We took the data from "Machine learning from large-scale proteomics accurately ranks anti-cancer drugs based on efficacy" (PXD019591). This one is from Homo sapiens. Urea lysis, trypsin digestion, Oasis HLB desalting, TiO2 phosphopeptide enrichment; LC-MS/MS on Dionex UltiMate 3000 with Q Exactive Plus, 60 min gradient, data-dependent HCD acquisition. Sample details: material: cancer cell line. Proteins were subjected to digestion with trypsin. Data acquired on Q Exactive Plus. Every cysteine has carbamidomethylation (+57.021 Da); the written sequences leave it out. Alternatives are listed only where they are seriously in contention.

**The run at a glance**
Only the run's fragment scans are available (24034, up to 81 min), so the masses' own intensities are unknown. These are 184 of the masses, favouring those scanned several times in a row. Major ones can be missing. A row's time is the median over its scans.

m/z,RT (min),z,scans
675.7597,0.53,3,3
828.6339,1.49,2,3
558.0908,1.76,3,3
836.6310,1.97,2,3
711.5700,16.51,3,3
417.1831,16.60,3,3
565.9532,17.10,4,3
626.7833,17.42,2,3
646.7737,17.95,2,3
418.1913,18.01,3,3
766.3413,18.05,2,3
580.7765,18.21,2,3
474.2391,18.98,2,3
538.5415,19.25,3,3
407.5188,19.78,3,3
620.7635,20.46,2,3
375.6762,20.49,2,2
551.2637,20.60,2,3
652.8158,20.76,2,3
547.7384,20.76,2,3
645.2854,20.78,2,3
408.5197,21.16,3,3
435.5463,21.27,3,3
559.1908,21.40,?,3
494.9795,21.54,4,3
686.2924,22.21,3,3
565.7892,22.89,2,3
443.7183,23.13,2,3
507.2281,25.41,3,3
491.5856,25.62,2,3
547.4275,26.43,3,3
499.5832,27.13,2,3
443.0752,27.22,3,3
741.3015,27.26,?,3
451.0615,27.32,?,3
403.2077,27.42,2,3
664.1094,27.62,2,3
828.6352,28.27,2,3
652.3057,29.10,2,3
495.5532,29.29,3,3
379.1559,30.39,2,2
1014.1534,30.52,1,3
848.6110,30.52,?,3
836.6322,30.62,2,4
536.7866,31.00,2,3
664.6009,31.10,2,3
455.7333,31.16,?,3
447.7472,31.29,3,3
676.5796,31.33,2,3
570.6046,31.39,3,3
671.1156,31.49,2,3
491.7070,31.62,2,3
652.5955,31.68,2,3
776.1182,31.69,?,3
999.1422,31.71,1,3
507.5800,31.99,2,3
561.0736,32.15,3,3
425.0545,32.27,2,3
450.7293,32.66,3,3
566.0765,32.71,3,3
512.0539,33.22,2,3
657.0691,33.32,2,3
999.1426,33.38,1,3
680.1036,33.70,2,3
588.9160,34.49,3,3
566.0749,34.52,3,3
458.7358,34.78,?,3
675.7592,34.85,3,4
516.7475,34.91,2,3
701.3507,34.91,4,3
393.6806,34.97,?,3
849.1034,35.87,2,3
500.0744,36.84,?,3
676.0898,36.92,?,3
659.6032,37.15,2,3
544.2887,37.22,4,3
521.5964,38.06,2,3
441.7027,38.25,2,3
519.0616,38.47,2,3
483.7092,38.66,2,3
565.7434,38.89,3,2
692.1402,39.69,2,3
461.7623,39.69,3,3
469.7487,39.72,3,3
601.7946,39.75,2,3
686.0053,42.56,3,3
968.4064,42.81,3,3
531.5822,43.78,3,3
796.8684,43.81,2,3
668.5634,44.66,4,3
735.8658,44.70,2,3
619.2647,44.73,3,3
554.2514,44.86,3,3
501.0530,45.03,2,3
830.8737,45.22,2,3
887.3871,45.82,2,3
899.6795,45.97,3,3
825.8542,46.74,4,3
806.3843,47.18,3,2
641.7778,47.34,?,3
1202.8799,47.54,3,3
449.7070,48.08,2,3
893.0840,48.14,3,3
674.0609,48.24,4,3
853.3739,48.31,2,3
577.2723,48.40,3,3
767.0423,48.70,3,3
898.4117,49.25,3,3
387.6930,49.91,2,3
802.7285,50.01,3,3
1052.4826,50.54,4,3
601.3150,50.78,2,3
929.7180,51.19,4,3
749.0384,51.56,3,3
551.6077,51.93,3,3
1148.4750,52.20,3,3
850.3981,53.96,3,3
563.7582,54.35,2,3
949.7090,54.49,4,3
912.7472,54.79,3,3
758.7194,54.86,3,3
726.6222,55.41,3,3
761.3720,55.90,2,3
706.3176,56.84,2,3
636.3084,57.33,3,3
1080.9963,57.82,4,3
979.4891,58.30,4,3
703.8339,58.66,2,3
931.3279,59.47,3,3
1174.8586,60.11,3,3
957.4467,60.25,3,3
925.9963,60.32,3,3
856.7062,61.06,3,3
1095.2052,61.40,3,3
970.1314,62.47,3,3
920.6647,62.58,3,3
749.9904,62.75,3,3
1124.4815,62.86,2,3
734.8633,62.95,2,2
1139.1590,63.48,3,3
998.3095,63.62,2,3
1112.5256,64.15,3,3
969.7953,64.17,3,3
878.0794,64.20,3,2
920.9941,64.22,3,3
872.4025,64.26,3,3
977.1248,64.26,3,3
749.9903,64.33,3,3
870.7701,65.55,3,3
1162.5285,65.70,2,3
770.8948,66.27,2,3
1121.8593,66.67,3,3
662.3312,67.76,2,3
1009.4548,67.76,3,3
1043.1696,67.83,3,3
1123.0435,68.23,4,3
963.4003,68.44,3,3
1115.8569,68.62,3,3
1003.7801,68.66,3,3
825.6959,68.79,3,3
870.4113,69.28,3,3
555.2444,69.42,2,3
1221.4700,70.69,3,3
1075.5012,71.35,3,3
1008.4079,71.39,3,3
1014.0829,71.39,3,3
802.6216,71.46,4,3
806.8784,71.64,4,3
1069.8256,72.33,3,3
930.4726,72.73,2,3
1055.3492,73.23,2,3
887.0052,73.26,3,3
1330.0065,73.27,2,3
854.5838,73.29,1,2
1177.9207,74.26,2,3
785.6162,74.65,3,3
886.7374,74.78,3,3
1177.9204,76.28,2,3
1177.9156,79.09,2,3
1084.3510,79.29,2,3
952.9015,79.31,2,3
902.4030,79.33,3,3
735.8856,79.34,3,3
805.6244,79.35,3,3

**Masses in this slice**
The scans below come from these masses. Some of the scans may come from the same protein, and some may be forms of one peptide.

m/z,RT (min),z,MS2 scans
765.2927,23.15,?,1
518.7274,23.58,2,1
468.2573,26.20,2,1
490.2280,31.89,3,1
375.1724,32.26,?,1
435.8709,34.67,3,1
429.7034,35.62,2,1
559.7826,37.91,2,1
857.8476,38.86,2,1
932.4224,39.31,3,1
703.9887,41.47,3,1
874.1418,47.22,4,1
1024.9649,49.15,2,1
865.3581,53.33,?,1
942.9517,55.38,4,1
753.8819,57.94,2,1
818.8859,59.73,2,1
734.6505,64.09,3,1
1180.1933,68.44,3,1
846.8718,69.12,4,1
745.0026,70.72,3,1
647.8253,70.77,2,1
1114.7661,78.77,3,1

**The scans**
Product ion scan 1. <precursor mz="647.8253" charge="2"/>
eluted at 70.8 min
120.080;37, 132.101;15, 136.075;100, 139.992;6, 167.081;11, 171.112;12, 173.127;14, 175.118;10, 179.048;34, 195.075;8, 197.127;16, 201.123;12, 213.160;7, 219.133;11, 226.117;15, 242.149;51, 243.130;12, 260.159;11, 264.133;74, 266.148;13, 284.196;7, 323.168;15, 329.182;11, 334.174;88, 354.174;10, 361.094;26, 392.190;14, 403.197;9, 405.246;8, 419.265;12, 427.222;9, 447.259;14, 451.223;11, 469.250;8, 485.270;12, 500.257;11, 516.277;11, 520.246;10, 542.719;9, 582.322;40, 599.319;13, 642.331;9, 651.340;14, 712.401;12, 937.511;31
Peak assignments: 132.101 (y1) | 260.159 (y2) | 485.270 (y4) | 582.322 (y5) | 171.112 (b2) | 334.174 (b3) | 447.259 (b4) | 242.149 (y2-18) | 243.130 (y2-17) | 651.340 (y6-98) | 712.401 (b7-98) | 937.511 (b9-98) | 419.265 (a4) | 213.160 (LV internal) | 226.117 (PQ internal) | 323.168 (PPQ internal) | 354.174 (PQQ internal) | 136.075 (imm(Y))
Top hit: LGYLVS[+79.9663]PPQQI (0.99)

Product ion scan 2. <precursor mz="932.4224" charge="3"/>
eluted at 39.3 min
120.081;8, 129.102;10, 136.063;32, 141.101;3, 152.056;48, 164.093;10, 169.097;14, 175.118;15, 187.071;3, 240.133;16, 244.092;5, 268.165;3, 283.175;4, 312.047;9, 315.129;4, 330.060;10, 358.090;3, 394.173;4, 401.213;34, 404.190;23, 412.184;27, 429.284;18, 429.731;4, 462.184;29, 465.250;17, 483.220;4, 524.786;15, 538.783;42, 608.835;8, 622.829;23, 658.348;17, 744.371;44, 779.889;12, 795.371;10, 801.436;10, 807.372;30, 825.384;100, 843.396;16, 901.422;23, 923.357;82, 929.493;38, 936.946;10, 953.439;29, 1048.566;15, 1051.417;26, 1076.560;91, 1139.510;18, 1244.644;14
Peak assignments: 175.118 (y1) | 401.213 (y3) | 923.357 (y9) | 462.184 (y9^2) | 1051.417 (y11) | 801.436 (b8) | 429.731 (b9^2) | 929.493 (b10) | 465.250 (b10^2) | 1076.560 (b11) | 538.783 (b11^2) | 1244.644 (b13) | 622.829 (b13^2) | 658.348 (b14^2) | 744.371 (b16^2) | 779.889 (b17^2) | 936.946 (b21^2) | 825.384 (y9-98) | 953.439 (y11-98) | 1139.510 (y13-98) | 268.165 (b3-18) | 1048.566 (a11) | 141.101 (PA-28 internal) | 169.097 (PA internal) | 187.071 (DA internal) | 240.133 (PAA internal) | 244.092 (AGD internal) | 315.129 (AAGD internal) | 412.184 (PAAGD internal) | 483.220 (PAAGDA internal) | 120.081 (imm(F))
Top hit: LATIHGHAGAFPAAGDAGEGAPGGGSS[+79.9663]PER (0.75); alternatively LATIHGHAGAFPAAGDAGEGAPGGGS[+79.9663]SPER (0.15)
Same sequence; the site is what is uncertain.

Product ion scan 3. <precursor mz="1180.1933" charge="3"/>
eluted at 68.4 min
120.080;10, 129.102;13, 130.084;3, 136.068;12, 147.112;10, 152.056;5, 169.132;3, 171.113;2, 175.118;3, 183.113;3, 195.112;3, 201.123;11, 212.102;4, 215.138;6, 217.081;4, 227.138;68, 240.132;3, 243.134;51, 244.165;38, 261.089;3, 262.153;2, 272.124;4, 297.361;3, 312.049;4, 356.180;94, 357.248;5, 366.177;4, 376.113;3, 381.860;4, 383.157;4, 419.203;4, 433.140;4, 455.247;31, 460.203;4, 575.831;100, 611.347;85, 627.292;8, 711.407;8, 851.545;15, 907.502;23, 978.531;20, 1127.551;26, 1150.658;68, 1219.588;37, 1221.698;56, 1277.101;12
Peak assignments: 147.112 (y1) | 244.165 (y2) | 357.248 (y3) | 851.545 (y7) | 1150.658 (y10) | 575.831 (y10^2) | 1221.698 (y11) | 611.347 (y11^2) | 711.407 (y13^2) | 227.138 (b2) | 356.180 (b3) | 455.247 (b4) | 627.292 (b6) | 129.102 (y1-18) | 130.084 (y1-17) | 1127.551 (y21-98^2) | 171.113 (VA internal) | 183.113 (LS-18 internal) | 201.123 (LS internal) | 215.138 (LE-28 internal) | 243.134 (LE internal) | 261.089 (ME internal) | 272.124 (VGD internal) | 376.113 (DME internal) | 433.140 (GDME internal)
Top hit: [+42.0106]-ALEVGDMEDGQLSDSDS[+79.9663]DMTVAPSDRPLQLPK (0.35); alternatively [+42.0106]-ALEVGDMEDGQLS[+79.9663]DSDSDMTVAPSDRPLQLPK (0.30); alternatively [+42.0106]-ALEVGDMEDGQLSDS[+79.9663]DSDMTVAPSDRPLQLPK (0.25)
Same sequence; the site is what is uncertain.

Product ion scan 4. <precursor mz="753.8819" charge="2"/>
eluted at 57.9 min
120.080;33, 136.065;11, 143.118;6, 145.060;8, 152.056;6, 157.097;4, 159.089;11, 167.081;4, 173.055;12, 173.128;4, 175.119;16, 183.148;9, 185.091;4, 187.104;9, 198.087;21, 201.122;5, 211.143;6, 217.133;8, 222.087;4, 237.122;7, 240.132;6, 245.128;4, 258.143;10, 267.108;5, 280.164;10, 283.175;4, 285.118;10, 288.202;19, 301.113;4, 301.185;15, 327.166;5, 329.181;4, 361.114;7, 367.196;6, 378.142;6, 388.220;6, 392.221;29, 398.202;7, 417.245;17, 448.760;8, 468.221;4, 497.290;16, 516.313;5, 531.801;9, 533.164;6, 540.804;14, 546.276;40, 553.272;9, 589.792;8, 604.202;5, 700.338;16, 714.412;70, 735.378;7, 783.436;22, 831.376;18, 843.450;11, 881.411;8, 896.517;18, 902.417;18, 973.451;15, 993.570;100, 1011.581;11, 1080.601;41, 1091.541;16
Peak assignments: 175.119 (y1) | 288.202 (y2) | 417.245 (y3) | 516.313 (y4) | 714.412 (y6) | 881.411 (y7) | 1091.541 (y9) | 546.276 (y9^2) | 589.792 (y10^2) | 329.181 (b4) | 783.436 (y7-98) | 392.221 (y7-98^2) | 896.517 (y8-98) | 448.760 (y8-98^2) | 993.570 (y9-98) | 497.290 (y9-98^2) | 1080.601 (y10-98) | 540.804 (y10-98^2) | 198.087 (b3-18) | 398.202 (b5-18) | 301.185 (a4) | 145.060 (SG internal) | 157.097 (SP-28 internal) | 167.081 (SP-18 internal) | 173.128 (LS-28 internal) | 183.148 (PL-28 internal) | 185.091 (SP internal) | 201.122 (LS internal) | 211.143 (PL internal) | 240.132 (SGL-18 internal) | 258.143 (SGL internal) | 378.142 (PLS[+79.9663] internal)
Top hit: ASGLSPLS[+79.9663]PTVELR (0.99)

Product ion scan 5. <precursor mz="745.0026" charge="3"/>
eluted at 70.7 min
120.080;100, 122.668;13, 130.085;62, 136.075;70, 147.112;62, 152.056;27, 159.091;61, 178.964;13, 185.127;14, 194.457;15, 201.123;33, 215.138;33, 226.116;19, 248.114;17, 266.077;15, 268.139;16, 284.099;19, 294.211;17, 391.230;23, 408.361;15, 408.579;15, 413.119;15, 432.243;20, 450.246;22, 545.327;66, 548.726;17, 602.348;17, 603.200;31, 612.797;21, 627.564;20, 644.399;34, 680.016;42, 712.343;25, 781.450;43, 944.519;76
Peak assignments: 147.112 (y1) | 432.243 (y4) | 545.327 (y5) | 644.399 (y6) | 781.450 (y7) | 391.230 (y7^2) | 944.519 (y8) | 612.797 (y10^2) | 268.139 (b2) | 130.085 (y1-17) | 450.246 (b4-98) | 712.343 (p-98^3) | 201.123 (LS internal) | 136.075 (imm(Y))
Top hit: [-17.0265]-QRS[+79.9663]LSTSGES[+79.9663]LYHVLGLDK (0.20); alternatively [-17.0265]-QRSLS[+79.9663]TSGES[+79.9663]LYHVLGLDK (0.15); alternatively [-17.0265]-QRS[+79.9663]LS[+79.9663]TSGESLYHVLGLDK (0.10); alternatively [-17.0265]-QRS[+79.9663]LSTS[+79.9663]GESLYHVLGLDK (0.10)
Same sequence; the site is what is uncertain.

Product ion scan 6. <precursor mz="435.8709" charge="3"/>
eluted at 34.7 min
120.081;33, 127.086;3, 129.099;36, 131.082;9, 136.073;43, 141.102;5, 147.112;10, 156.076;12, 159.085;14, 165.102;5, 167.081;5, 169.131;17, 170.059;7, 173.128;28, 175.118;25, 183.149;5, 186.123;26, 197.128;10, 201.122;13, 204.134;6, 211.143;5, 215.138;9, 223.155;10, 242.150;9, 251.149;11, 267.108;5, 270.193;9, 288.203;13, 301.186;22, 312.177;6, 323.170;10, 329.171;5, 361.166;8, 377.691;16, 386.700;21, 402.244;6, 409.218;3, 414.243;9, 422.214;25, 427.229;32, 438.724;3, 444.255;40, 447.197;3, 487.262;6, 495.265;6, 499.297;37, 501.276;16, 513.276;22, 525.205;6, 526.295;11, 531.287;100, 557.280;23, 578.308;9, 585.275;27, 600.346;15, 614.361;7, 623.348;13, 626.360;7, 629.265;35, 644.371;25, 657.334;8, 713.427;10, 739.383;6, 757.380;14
Peak assignments: 147.112 (y1) | 204.134 (y2) | 301.186 (y3) | 525.205 (y5) | 361.166 (y7^2) | 251.149 (b2) | 422.214 (b5) | 585.275 (b6) | 186.123 (y2-18) | 427.229 (y5-98) | 526.295 (y6-98) | 623.348 (y7-98) | 312.177 (y7-98^2) | 223.155 (a2) | 557.280 (a6) | 136.073 (imm(Y))
Top hit: HLGGGYPVGS[+79.9663]PGK (0.99)

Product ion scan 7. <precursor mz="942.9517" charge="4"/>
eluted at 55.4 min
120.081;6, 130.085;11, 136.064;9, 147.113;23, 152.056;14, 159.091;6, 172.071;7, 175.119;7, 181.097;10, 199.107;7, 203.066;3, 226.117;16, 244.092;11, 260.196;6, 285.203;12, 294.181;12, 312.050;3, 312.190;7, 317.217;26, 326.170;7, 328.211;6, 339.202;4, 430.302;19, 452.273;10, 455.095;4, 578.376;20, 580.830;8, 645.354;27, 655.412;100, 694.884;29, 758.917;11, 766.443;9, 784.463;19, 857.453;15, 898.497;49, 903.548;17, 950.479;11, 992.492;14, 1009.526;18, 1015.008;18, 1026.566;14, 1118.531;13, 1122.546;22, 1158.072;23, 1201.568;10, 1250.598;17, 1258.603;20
Peak assignments: 147.113 (y1) | 260.196 (y2) | 317.217 (y3) | 430.302 (y4) | 655.412 (y6) | 328.211 (y6^2) | 784.463 (y7) | 898.497 (y8) | 1026.566 (y9) | 285.203 (b2) | 578.376 (b5) | 903.548 (b8) | 452.273 (b8^2) | 580.830 (b10^2) | 645.354 (b11^2) | 694.884 (b12^2) | 758.917 (b13^2) | 130.085 (y1-17) | 766.443 (y7-18) | 1009.526 (y9-17) | 857.453 (b15-98^2) | 950.479 (b17-98^2) | 1015.008 (b18-98^2) | 1122.546 (b20-98^2) | 1158.072 (b21-98^2) | 203.066 (SD internal) | 226.117 (PQ internal) | 244.092 (DQ internal) | 294.181 (PPV internal) | 326.170 (PLD internal) | 339.202 (PQL internal) | 159.091 (imm(W))
Top hit: RKPPVPLDWAEVQS[+79.9663]QGEETNASDQQNEPQLGLK (0.95)

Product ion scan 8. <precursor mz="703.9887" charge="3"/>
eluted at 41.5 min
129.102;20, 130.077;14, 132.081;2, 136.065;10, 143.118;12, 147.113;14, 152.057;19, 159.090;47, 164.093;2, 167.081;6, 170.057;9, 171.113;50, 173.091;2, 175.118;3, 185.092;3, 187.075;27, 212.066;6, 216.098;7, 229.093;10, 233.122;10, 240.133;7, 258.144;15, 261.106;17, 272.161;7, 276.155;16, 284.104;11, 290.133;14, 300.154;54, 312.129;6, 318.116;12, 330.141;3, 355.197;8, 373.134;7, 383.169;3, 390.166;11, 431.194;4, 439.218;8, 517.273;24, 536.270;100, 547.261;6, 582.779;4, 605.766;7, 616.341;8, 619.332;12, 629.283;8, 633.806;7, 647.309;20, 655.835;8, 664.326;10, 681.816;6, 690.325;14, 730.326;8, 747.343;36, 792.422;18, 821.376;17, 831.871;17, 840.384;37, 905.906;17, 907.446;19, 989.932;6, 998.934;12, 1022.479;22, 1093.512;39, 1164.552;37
Peak assignments: 147.113 (y1) | 276.155 (y2) | 439.218 (y3) | 536.270 (y4) | 664.326 (y5) | 792.422 (y6) | 907.446 (y7) | 1022.479 (y8) | 1093.512 (y9) | 547.261 (y9^2) | 1164.552 (y10) | 582.779 (y10^2) | 690.325 (y12^2) | 747.343 (y13^2) | 840.384 (y14^2) | 905.906 (y15^2) | 998.934 (y17^2) | 171.113 (b2) | 300.154 (b3) | 431.194 (b4) | 129.102 (y1-18) | 258.144 (y2-18) | 647.309 (y5-17) | 681.816 (y12-17^2) | 831.871 (y14-17^2) | 989.932 (y17-18^2) | 143.118 (a2) | 272.161 (a3) | 173.091 (TA internal) | 216.098 (NT internal) | 229.093 (NN internal) | 312.129 (NNT-18 internal) | 330.141 (NNT internal) | 373.134 (AADD internal) | 390.166 (PYE internal) | 517.273 (KQPY internal) | 159.090 (imm(W))
Top hit: LGEMWNNTAADDKQPYEK (0.99)

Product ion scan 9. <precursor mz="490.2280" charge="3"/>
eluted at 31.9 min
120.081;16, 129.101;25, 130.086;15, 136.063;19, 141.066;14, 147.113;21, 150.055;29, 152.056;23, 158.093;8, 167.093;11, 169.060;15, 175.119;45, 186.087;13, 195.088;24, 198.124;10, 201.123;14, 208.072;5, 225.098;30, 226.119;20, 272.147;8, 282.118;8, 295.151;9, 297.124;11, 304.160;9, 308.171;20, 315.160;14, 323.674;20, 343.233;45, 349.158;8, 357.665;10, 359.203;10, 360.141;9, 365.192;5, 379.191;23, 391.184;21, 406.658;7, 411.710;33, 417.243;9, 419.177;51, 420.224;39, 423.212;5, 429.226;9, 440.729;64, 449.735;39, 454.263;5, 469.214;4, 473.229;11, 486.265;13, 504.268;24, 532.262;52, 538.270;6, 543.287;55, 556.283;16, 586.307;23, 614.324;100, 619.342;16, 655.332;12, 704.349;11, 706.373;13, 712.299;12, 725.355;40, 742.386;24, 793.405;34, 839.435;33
Peak assignments: 175.119 (y1) | 304.160 (y2) | 417.243 (y3) | 712.299 (y6) | 469.214 (y8^2) | 225.098 (b2) | 282.118 (b3) | 419.177 (b4) | 532.262 (b5) | 315.160 (b6^2) | 379.191 (b7^2) | 158.093 (y1-17) | 486.265 (y4-98) | 543.287 (y5-98) | 272.147 (y5-98^2) | 614.324 (y6-98) | 742.386 (y7-98) | 839.435 (y8-98) | 420.224 (y8-98^2) | 391.184 (a4) | 504.268 (a5) | 308.171 (GHL internal)
Top hit: SHGHLPQAGS[+79.9663]LER (0.99)

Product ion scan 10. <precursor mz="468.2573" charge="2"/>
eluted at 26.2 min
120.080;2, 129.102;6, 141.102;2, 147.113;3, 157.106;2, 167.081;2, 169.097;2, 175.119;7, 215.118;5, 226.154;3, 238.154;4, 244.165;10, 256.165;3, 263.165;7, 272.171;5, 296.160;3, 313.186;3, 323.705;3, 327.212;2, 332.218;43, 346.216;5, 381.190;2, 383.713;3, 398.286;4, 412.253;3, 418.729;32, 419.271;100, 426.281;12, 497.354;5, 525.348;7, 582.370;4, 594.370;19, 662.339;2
Peak assignments: 147.113 (y1) | 244.165 (y2) | 327.212 (b3) | 426.281 (b4) | 525.348 (b5) | 129.102 (y1-18) | 226.154 (y2-18) | 313.186 (y3-98) | 412.253 (y4-98) | 256.165 (y5-98^2) | 594.370 (b6-98) | 346.216 (b7-98^2) | 398.286 (a4) | 497.354 (a5) | 419.271 (p-98^2)
Top hit: RAVVVS[+79.9663]PK (0.99)

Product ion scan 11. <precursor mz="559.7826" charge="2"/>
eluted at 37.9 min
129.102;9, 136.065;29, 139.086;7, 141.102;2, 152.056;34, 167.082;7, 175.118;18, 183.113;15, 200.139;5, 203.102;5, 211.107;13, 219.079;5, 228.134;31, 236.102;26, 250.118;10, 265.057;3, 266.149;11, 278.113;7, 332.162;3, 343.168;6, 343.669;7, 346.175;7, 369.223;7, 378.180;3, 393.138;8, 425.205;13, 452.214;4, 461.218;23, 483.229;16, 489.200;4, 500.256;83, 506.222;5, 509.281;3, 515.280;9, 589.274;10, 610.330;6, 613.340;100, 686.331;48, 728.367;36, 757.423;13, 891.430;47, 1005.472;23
Peak assignments: 175.118 (y1) | 500.256 (y4) | 613.340 (y5) | 728.367 (y6) | 891.430 (y7) | 1005.472 (y8) | 228.134 (b2) | 506.222 (b4) | 483.229 (y4-17) | 211.107 (b2-17) | 489.200 (b4-17) | 200.139 (a2) | 250.118 (NY-28 internal) | 278.113 (NY internal) | 393.138 (NYD internal)
Top hit: INYDLPNNR (0.99)

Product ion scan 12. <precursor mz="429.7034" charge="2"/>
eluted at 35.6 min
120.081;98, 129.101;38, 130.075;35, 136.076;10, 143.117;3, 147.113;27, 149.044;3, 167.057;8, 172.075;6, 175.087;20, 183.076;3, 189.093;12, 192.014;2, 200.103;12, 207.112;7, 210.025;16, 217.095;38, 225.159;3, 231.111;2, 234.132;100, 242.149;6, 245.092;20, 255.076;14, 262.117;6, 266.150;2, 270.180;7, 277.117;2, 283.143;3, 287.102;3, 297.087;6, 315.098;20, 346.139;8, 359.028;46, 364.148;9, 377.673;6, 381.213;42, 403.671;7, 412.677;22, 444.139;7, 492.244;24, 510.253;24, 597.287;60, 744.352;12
Peak assignments: 147.113 (y1) | 381.213 (y3) | 510.253 (y4) | 597.287 (y5) | 744.352 (y6) | 262.117 (b2) | 129.101 (y1-18) | 492.244 (y4-18) | 245.092 (b2-17) | 346.139 (FSE-18 internal) | 364.148 (FSE internal) | 120.081 (imm(F))
Top hit: NFSEFSK (0.99)

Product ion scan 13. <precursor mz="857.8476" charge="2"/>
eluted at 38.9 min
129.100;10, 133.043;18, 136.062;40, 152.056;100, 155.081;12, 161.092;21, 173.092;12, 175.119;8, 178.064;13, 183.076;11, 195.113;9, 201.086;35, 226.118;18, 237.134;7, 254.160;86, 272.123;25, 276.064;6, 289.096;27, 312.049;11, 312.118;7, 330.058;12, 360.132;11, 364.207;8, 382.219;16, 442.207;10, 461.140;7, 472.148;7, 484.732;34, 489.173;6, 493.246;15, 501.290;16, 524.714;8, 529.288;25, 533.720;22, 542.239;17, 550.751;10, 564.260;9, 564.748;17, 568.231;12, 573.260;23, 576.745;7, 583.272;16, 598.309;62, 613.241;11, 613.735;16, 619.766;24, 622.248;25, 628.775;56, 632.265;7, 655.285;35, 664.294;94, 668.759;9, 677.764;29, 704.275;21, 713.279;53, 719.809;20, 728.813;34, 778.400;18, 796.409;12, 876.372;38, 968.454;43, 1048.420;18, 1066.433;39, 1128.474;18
Peak assignments: 161.092 (y2) | 254.160 (b2) | 382.219 (b3) | 529.288 (b4) | 1066.433 (b9) | 533.720 (b9^2) | 613.735 (b10^2) | 677.764 (b11^2) | 713.279 (b12^2) | 272.123 (y3-18) | 237.134 (b2-17) | 364.207 (b3-18) | 598.309 (b5-98) | 796.409 (b7-98) | 876.372 (b7-18) | 968.454 (b9-98) | 1048.420 (b9-18) | 484.732 (b9-98^2) | 524.714 (b9-18^2) | 564.748 (b10-98^2) | 628.775 (b11-98^2) | 668.759 (b11-18^2) | 664.294 (b12-98^2) | 704.275 (b12-18^2) | 728.813 (b13-98^2) | 501.290 (a4) | 173.092 (AE-28 internal) | 183.076 (AE-18 internal) | 201.086 (AE internal) | 226.118 (PQ internal) | 276.064 (DC internal) | 289.096 (CQ internal) | 360.132 (CQA internal) | 461.140 (GDCQ internal) | 489.173 (CQAE internal) | 133.043 (imm(C(cam)))
Top hit: RPQFS[+79.9663]PTGDCQAEAA (0.98)

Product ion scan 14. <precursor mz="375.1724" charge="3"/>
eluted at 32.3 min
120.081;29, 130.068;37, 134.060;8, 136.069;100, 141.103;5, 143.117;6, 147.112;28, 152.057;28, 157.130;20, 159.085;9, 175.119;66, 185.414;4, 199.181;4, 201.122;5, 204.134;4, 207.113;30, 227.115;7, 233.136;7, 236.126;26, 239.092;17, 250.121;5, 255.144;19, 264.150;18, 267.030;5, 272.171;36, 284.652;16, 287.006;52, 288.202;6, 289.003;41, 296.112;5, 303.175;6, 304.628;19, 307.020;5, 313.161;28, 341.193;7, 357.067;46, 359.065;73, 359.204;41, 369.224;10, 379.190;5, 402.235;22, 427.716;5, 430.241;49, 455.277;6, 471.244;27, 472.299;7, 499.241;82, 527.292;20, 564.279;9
Peak assignments: 175.119 (y1) | 272.171 (y2) | 359.204 (y3) | 430.241 (y4) | 527.292 (y5) | 264.150 (y5^2) | 255.144 (y2-17) | 341.193 (y3-18) | 207.113 (y4-17^2) | 227.115 (b2-17) | 313.161 (b3-98) | 499.241 (b4-98) | 250.121 (b4-98^2)
Top hit: SRS[+79.9663]WPASPR (0.65); alternatively S[+79.9663]RSWPASPR (0.35)
Same sequence; the site is what is uncertain.

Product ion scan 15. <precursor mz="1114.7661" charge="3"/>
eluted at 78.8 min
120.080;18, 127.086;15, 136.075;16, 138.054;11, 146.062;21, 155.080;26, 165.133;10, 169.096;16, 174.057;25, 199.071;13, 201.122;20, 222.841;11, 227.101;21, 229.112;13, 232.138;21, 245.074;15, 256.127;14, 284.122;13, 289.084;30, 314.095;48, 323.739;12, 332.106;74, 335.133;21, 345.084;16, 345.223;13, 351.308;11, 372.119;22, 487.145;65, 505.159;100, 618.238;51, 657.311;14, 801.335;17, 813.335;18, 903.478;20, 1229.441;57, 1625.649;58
Peak assignments: none
Top hit: unidentified

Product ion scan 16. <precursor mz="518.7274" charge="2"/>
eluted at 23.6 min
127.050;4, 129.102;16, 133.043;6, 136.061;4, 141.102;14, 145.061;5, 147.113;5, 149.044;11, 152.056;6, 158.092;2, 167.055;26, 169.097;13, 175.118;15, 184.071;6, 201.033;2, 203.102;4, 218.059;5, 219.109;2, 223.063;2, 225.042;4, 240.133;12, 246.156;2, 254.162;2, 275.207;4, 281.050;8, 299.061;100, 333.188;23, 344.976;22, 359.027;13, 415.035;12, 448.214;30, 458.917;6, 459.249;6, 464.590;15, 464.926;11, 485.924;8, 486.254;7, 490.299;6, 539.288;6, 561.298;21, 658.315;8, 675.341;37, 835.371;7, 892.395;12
Peak assignments: 175.118 (y1) | 246.156 (y2) | 333.188 (y3) | 448.214 (y4) | 561.298 (y5) | 675.341 (y6) | 835.371 (y7) | 892.395 (y8) | 145.061 (b2) | 158.092 (y1-17) | 658.315 (y6-17) | 127.050 (b2-18) | 184.071 (b3-18) | 133.043 (imm(C(cam)))
Top hit: GSGCNLDSAR (0.99)

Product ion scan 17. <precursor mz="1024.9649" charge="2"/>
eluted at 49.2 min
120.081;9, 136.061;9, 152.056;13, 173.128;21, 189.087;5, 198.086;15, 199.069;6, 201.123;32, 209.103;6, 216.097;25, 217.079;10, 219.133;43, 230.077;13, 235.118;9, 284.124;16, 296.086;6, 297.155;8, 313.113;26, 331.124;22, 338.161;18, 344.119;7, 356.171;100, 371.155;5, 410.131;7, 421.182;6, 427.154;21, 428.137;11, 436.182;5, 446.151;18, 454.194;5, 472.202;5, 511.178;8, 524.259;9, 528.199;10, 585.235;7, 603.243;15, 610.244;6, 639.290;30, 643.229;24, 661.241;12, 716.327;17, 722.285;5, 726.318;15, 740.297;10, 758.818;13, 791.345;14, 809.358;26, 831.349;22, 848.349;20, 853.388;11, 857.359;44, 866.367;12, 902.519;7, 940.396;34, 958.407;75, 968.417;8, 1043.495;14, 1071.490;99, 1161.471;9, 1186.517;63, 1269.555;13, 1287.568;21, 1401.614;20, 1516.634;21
Peak assignments: 219.133 (y2) | 356.171 (b3) | 524.259 (b5) | 639.290 (b6) | 726.318 (b7) | 958.407 (b9) | 1071.490 (b10) | 1186.517 (b11) | 1287.568 (b12) | 1401.614 (b13) | 1516.634 (b14) | 758.818 (b14^2) | 866.367 (b16^2) | 201.123 (y2-18) | 338.161 (b3-18) | 809.358 (b8-18) | 940.396 (b9-18) | 1269.555 (b12-18) | 857.359 (b16-18^2) | 1043.495 (a10) | 189.087 (ST internal) | 198.086 (TN-18 internal) | 199.069 (DT-18 internal) | 209.103 (AH internal) | 216.097 (TN internal) | 217.079 (DT internal) | 230.077 (ND internal) | 235.118 (HP internal) | 284.124 (PAD internal) | 313.113 (DTN-18 internal) | 331.124 (DTN internal) | 344.119 (NDN internal) | 371.155 (PADS internal) | 421.182 (HPAD internal) | 446.151 (DTND internal) | 472.202 (PADST internal) | 603.243 (PADSTM internal) | 120.081 (imm(F))
Top hit: FAHPADSTMIDTNDNTVTV (0.99)

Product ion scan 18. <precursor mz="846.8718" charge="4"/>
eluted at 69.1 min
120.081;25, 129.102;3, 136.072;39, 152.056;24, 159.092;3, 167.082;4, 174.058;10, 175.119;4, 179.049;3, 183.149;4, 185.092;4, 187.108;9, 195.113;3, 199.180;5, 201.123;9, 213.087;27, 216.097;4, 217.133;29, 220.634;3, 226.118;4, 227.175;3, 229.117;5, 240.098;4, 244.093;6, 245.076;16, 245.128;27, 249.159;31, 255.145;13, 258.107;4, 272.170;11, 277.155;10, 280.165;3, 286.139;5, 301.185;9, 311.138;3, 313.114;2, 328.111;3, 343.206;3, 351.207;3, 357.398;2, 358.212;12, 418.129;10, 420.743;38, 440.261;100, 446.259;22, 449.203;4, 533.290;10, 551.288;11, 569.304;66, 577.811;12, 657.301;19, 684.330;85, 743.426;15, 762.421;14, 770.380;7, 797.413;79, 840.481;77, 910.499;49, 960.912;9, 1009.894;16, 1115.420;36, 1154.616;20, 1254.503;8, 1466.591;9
Peak assignments: 175.119 (y1) | 272.170 (y2) | 343.206 (y3) | 440.261 (y4) | 220.634 (y4^2) | 569.304 (y5) | 684.330 (y6) | 797.413 (y7) | 910.499 (y8) | 1154.616 (y10) | 577.811 (y10^2) | 277.155 (b2) | 449.203 (b4) | 1009.894 (b18^2) | 255.145 (y2-17) | 551.288 (y5-18) | 960.912 (b18-98^2) | 249.159 (a2) | 185.092 (DP-28 internal) | 199.180 (LL-28 internal) | 201.123 (LD-28 internal) | 213.087 (DP internal) | 217.133 (PF-28 internal) | 226.118 (PQ internal) | 227.175 (LL internal) | 229.117 (LD internal) | 244.093 (GDA internal) | 245.076 (DE internal) | 245.128 (PF internal) | 286.139 (LGD internal) | 328.111 (DPD internal) | 358.212 (PFL internal) | 120.081 (imm(F))
Top hit: YLGDAFGS[+79.9663]PQTDHGFETDPDPFLLDEPAPR (0.75); alternatively YLGDAFGSPQTDHGFET[+79.9663]DPDPFLLDEPAPR (0.10); alternatively YLGDAFGSPQT[+79.9663]DHGFETDPDPFLLDEPAPR (0.05)
Same sequence; the site is what is uncertain.

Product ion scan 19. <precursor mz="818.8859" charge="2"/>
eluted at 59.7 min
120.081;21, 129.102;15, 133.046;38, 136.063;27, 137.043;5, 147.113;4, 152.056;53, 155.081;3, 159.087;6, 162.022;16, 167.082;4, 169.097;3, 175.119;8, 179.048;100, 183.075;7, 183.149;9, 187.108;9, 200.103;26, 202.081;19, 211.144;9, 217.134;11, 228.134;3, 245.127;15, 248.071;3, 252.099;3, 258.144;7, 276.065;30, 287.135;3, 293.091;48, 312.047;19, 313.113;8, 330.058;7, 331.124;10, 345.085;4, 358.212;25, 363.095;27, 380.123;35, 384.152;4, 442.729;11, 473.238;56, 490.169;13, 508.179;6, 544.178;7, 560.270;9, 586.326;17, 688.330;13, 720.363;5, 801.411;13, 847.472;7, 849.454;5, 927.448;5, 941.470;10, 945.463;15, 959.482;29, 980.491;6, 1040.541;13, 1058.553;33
Peak assignments: 179.048 (y1) | 293.091 (y2) | 380.123 (y3) | 508.179 (y4) | 211.144 (b2) | 358.212 (b3) | 586.326 (b5) | 801.411 (b7) | 959.482 (b9) | 1058.553 (b10) | 276.065 (y2-17) | 363.095 (y3-17) | 490.169 (y4-18) | 941.470 (b9-18) | 1040.541 (b10-18) | 183.149 (a2) | 200.103 (AQ internal) | 202.081 (SN internal) | 217.134 (PF-28 internal) | 228.134 (GVA internal) | 245.127 (PF internal) | 258.144 (TGV internal) | 287.135 (QTG internal) | 313.113 (DSQ-18 internal) | 331.124 (DSQ internal) | 473.238 (PFLD internal) | 560.270 (PFLDS internal) | 688.330 (PFLDSQ internal) | 120.081 (imm(F))
Top hit: LPFLDSQTGVAQSNC (0.98)

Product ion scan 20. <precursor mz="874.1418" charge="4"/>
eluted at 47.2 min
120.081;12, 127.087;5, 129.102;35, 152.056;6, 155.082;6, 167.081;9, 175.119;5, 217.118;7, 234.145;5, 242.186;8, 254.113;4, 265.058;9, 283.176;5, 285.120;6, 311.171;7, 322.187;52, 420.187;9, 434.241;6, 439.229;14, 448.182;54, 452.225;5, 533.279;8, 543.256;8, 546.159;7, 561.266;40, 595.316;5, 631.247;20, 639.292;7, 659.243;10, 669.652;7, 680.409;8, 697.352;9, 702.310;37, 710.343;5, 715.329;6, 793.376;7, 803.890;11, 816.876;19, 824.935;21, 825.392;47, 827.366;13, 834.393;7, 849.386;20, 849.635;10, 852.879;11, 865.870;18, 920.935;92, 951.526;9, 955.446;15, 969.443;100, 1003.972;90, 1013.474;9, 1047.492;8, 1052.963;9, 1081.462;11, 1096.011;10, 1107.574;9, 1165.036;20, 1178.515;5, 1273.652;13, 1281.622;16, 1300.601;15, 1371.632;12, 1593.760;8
Peak assignments: 175.119 (y1) | 322.187 (y2) | 639.292 (y5) | 1081.462 (y9) | 1178.515 (y10) | 715.329 (y13^2) | 793.376 (y14^2) | 920.935 (y17^2) | 1052.963 (y19^2) | 702.310 (y19^3) | 242.186 (b2) | 680.409 (b8) | 951.526 (b11) | 420.187 (y3-17) | 955.446 (y18-98^2) | 1003.972 (y19-98^2) | 1047.492 (y20-98^2) | 1096.011 (y21-98^2) | 1107.574 (b13-98) | 1371.632 (b15-18) | 127.087 (PG-28 internal) | 155.082 (PG internal) | 265.058 (S[+79.9663]P internal) | 283.176 (KPG internal) | 311.171 (PGGV internal) | 439.229 (PGGVGA internal) | 120.081 (imm(F))
Top hit: LKPGGVGAPSSSS[+79.9663]PSPS[+79.9663]PSARPGPPPSEEAMDFR (0.60); alternatively LKPGGVGAPSSS[+79.9663]SPSPS[+79.9663]PSARPGPPPSEEAMDFR (0.20); alternatively LKPGGVGAPS[+79.9663]SSSPSPS[+79.9663]PSARPGPPPSEEAMDFR (0.05)
Same sequence; the site is what is uncertain.

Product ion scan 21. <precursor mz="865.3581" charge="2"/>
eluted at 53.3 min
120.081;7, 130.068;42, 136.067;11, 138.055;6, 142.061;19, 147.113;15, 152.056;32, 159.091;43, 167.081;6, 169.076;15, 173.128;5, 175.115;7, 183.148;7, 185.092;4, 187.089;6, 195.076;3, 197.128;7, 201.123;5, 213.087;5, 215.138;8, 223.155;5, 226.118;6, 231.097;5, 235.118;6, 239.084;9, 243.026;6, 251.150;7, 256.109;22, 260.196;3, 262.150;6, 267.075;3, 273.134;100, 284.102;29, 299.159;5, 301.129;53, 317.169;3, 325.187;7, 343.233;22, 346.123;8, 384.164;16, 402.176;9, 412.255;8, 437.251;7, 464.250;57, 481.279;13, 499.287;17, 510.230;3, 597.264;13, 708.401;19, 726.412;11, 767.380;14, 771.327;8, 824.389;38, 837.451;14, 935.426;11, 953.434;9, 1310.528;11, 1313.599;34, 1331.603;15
Peak assignments: 147.113 (y1) | 343.233 (y3) | 510.230 (y4) | 597.264 (y5) | 824.389 (y8) | 953.434 (y9) | 301.129 (b2) | 402.176 (b3) | 412.255 (y4-98) | 499.287 (y5-98) | 726.412 (y8-98) | 935.426 (y9-18) | 1310.528 (y12-18) | 1331.603 (y13-98) | 284.102 (b2-17) | 384.164 (b3-18) | 273.134 (a2) | 173.128 (IS-28 internal) | 197.128 (PV internal) | 201.123 (IS internal) | 213.087 (TE-18 internal) | 231.097 (TE internal) | 346.123 (TED internal) | 159.091 (imm(W))
Top hit: NWTEDMEGGISS[+79.9663]PVK (0.98)

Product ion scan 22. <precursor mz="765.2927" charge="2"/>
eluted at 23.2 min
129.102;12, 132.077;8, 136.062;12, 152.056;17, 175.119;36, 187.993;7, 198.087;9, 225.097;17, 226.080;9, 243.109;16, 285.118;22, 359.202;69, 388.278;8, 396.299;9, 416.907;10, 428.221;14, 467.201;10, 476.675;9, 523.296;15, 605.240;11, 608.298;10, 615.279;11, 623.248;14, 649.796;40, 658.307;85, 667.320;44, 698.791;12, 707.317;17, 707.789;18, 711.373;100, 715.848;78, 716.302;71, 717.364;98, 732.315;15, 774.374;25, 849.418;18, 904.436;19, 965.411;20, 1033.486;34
Peak assignments: 175.119 (y1) | 359.202 (y3) | 243.109 (b2) | 467.201 (b4) | 428.221 (y4-98) | 711.373 (y7-98) | 965.411 (y9-98) | 225.097 (b2-18) | 226.080 (b2-17) | 623.248 (b6-98) | 716.302 (p-98^2)
Top hit: NQSHSS[+79.9663]PSVS[+79.9663]PSR (0.50); alternatively NQSHS[+79.9663]SPSVS[+79.9663]PSR (0.40)
Same sequence; the site is what is uncertain.

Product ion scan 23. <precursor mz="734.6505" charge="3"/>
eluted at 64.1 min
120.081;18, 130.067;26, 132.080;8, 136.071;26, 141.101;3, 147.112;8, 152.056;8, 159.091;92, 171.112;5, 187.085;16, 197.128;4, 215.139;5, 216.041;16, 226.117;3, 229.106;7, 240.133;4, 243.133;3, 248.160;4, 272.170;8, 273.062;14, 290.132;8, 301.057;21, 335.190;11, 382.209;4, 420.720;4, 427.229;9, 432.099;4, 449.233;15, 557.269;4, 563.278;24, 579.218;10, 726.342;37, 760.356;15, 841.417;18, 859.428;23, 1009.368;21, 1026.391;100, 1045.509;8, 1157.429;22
Peak assignments: 147.112 (y1) | 248.160 (y2) | 335.190 (y3) | 449.233 (y4) | 563.278 (y5) | 726.342 (y6) | 1026.391 (y8) | 1157.429 (y9) | 579.218 (y9^2) | 171.112 (b2) | 427.229 (b5) | 760.356 (b8) | 859.428 (b9) | 1045.509 (b10) | 1009.368 (y8-17) | 557.269 (b6-17) | 841.417 (b9-18) | 273.062 (GY[+79.9663]-28 internal) | 301.057 (GY[+79.9663] internal) | 432.099 (MGY[+79.9663] internal) | 120.081 (imm(F)) | 159.091 (imm(W)) | 216.041 (imm(Y(ph)))
Top hit: LGAGQFGEVWMGY[+79.9663]YNNSTK (0.95)

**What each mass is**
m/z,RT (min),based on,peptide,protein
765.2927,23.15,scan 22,NQSHSS[+79.9663]PSVS[+79.9663]PSR (site uncertain),RBBP6
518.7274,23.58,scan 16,GSGCNLDSAR,LDHA (or a close relative)
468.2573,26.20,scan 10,RAVVVS[+79.9663]PK,CCNK
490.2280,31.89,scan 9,SHGHLPQAGS[+79.9663]LER,MINK1
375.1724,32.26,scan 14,SRS[+79.9663]WPASPR (site uncertain),PTOV1
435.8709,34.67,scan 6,HLGGGYPVGS[+79.9663]PGK,WDR44
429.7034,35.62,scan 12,NFSEFSK,HMGB1
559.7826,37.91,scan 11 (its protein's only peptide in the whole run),INYDLPNNR,EIF4A3 (rests on one peptide)
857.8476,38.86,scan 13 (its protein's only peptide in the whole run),RPQFS[+79.9663]PTGDCQAEAA,HEATR3 (rests on one peptide)
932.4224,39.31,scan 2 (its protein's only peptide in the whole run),LATIHGHAGAFPAAGDAGEGAPGGGSS[+79.9663]PER (site uncertain),PROSER2 (rests on one peptide)
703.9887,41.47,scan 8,LGEMWNNTAADDKQPYEK,HMGB1
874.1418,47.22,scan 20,LKPGGVGAPSSSS[+79.9663]PSPS[+79.9663]PSARPGPPPSEEAMDFR (site uncertain),SYMPK
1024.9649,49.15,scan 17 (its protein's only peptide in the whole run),FAHPADSTMIDTNDNTVTV,MBNL1 (rests on one peptide)
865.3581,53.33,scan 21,NWTEDMEGGISS[+79.9663]PVK,NFIC
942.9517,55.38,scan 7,RKPPVPLDWAEVQS[+79.9663]QGEETNASDQQNEPQLGLK,UBA2
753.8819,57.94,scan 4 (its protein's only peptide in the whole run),ASGLSPLS[+79.9663]PTVELR,CEP97 (rests on one peptide)
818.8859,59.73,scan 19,LPFLDSQTGVAQSNC,DPF2
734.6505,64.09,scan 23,LGAGQFGEVWMGY[+79.9663]YNNSTK,LYN
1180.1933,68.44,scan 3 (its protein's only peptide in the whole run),[+42.0106]-ALEVGDMEDGQLSDSDS[+79.9663]DMTVAPSDRPLQLPK (site uncertain),PHAX (rests on one peptide)
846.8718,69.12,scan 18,YLGDAFGS[+79.9663]PQTDHGFETDPDPFLLDEPAPR (site uncertain),ZNF395
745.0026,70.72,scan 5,[-17.0265]-QRS[+79.9663]LSTSGES[+79.9663]LYHVLGLDK (only a guess),"DNAJC5, if the peptide is right"
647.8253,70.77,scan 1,LGYLVS[+79.9663]PPQQI,RBBP6
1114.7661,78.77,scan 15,unknown,-

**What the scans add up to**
- Scans 1 and 22: 2 peptides of E3 ubiquitin-protein ligase RBBP6 (RBBP6, Q7Z6E9). These scans cover residues 511-521 and 1690-1702 of its 1792 residues.
- Scans 8 and 12: 2 peptides of High mobility group protein B1 (HMGB1, P09429). These scans cover residues 37-43 and 129-146 of its 215 residues.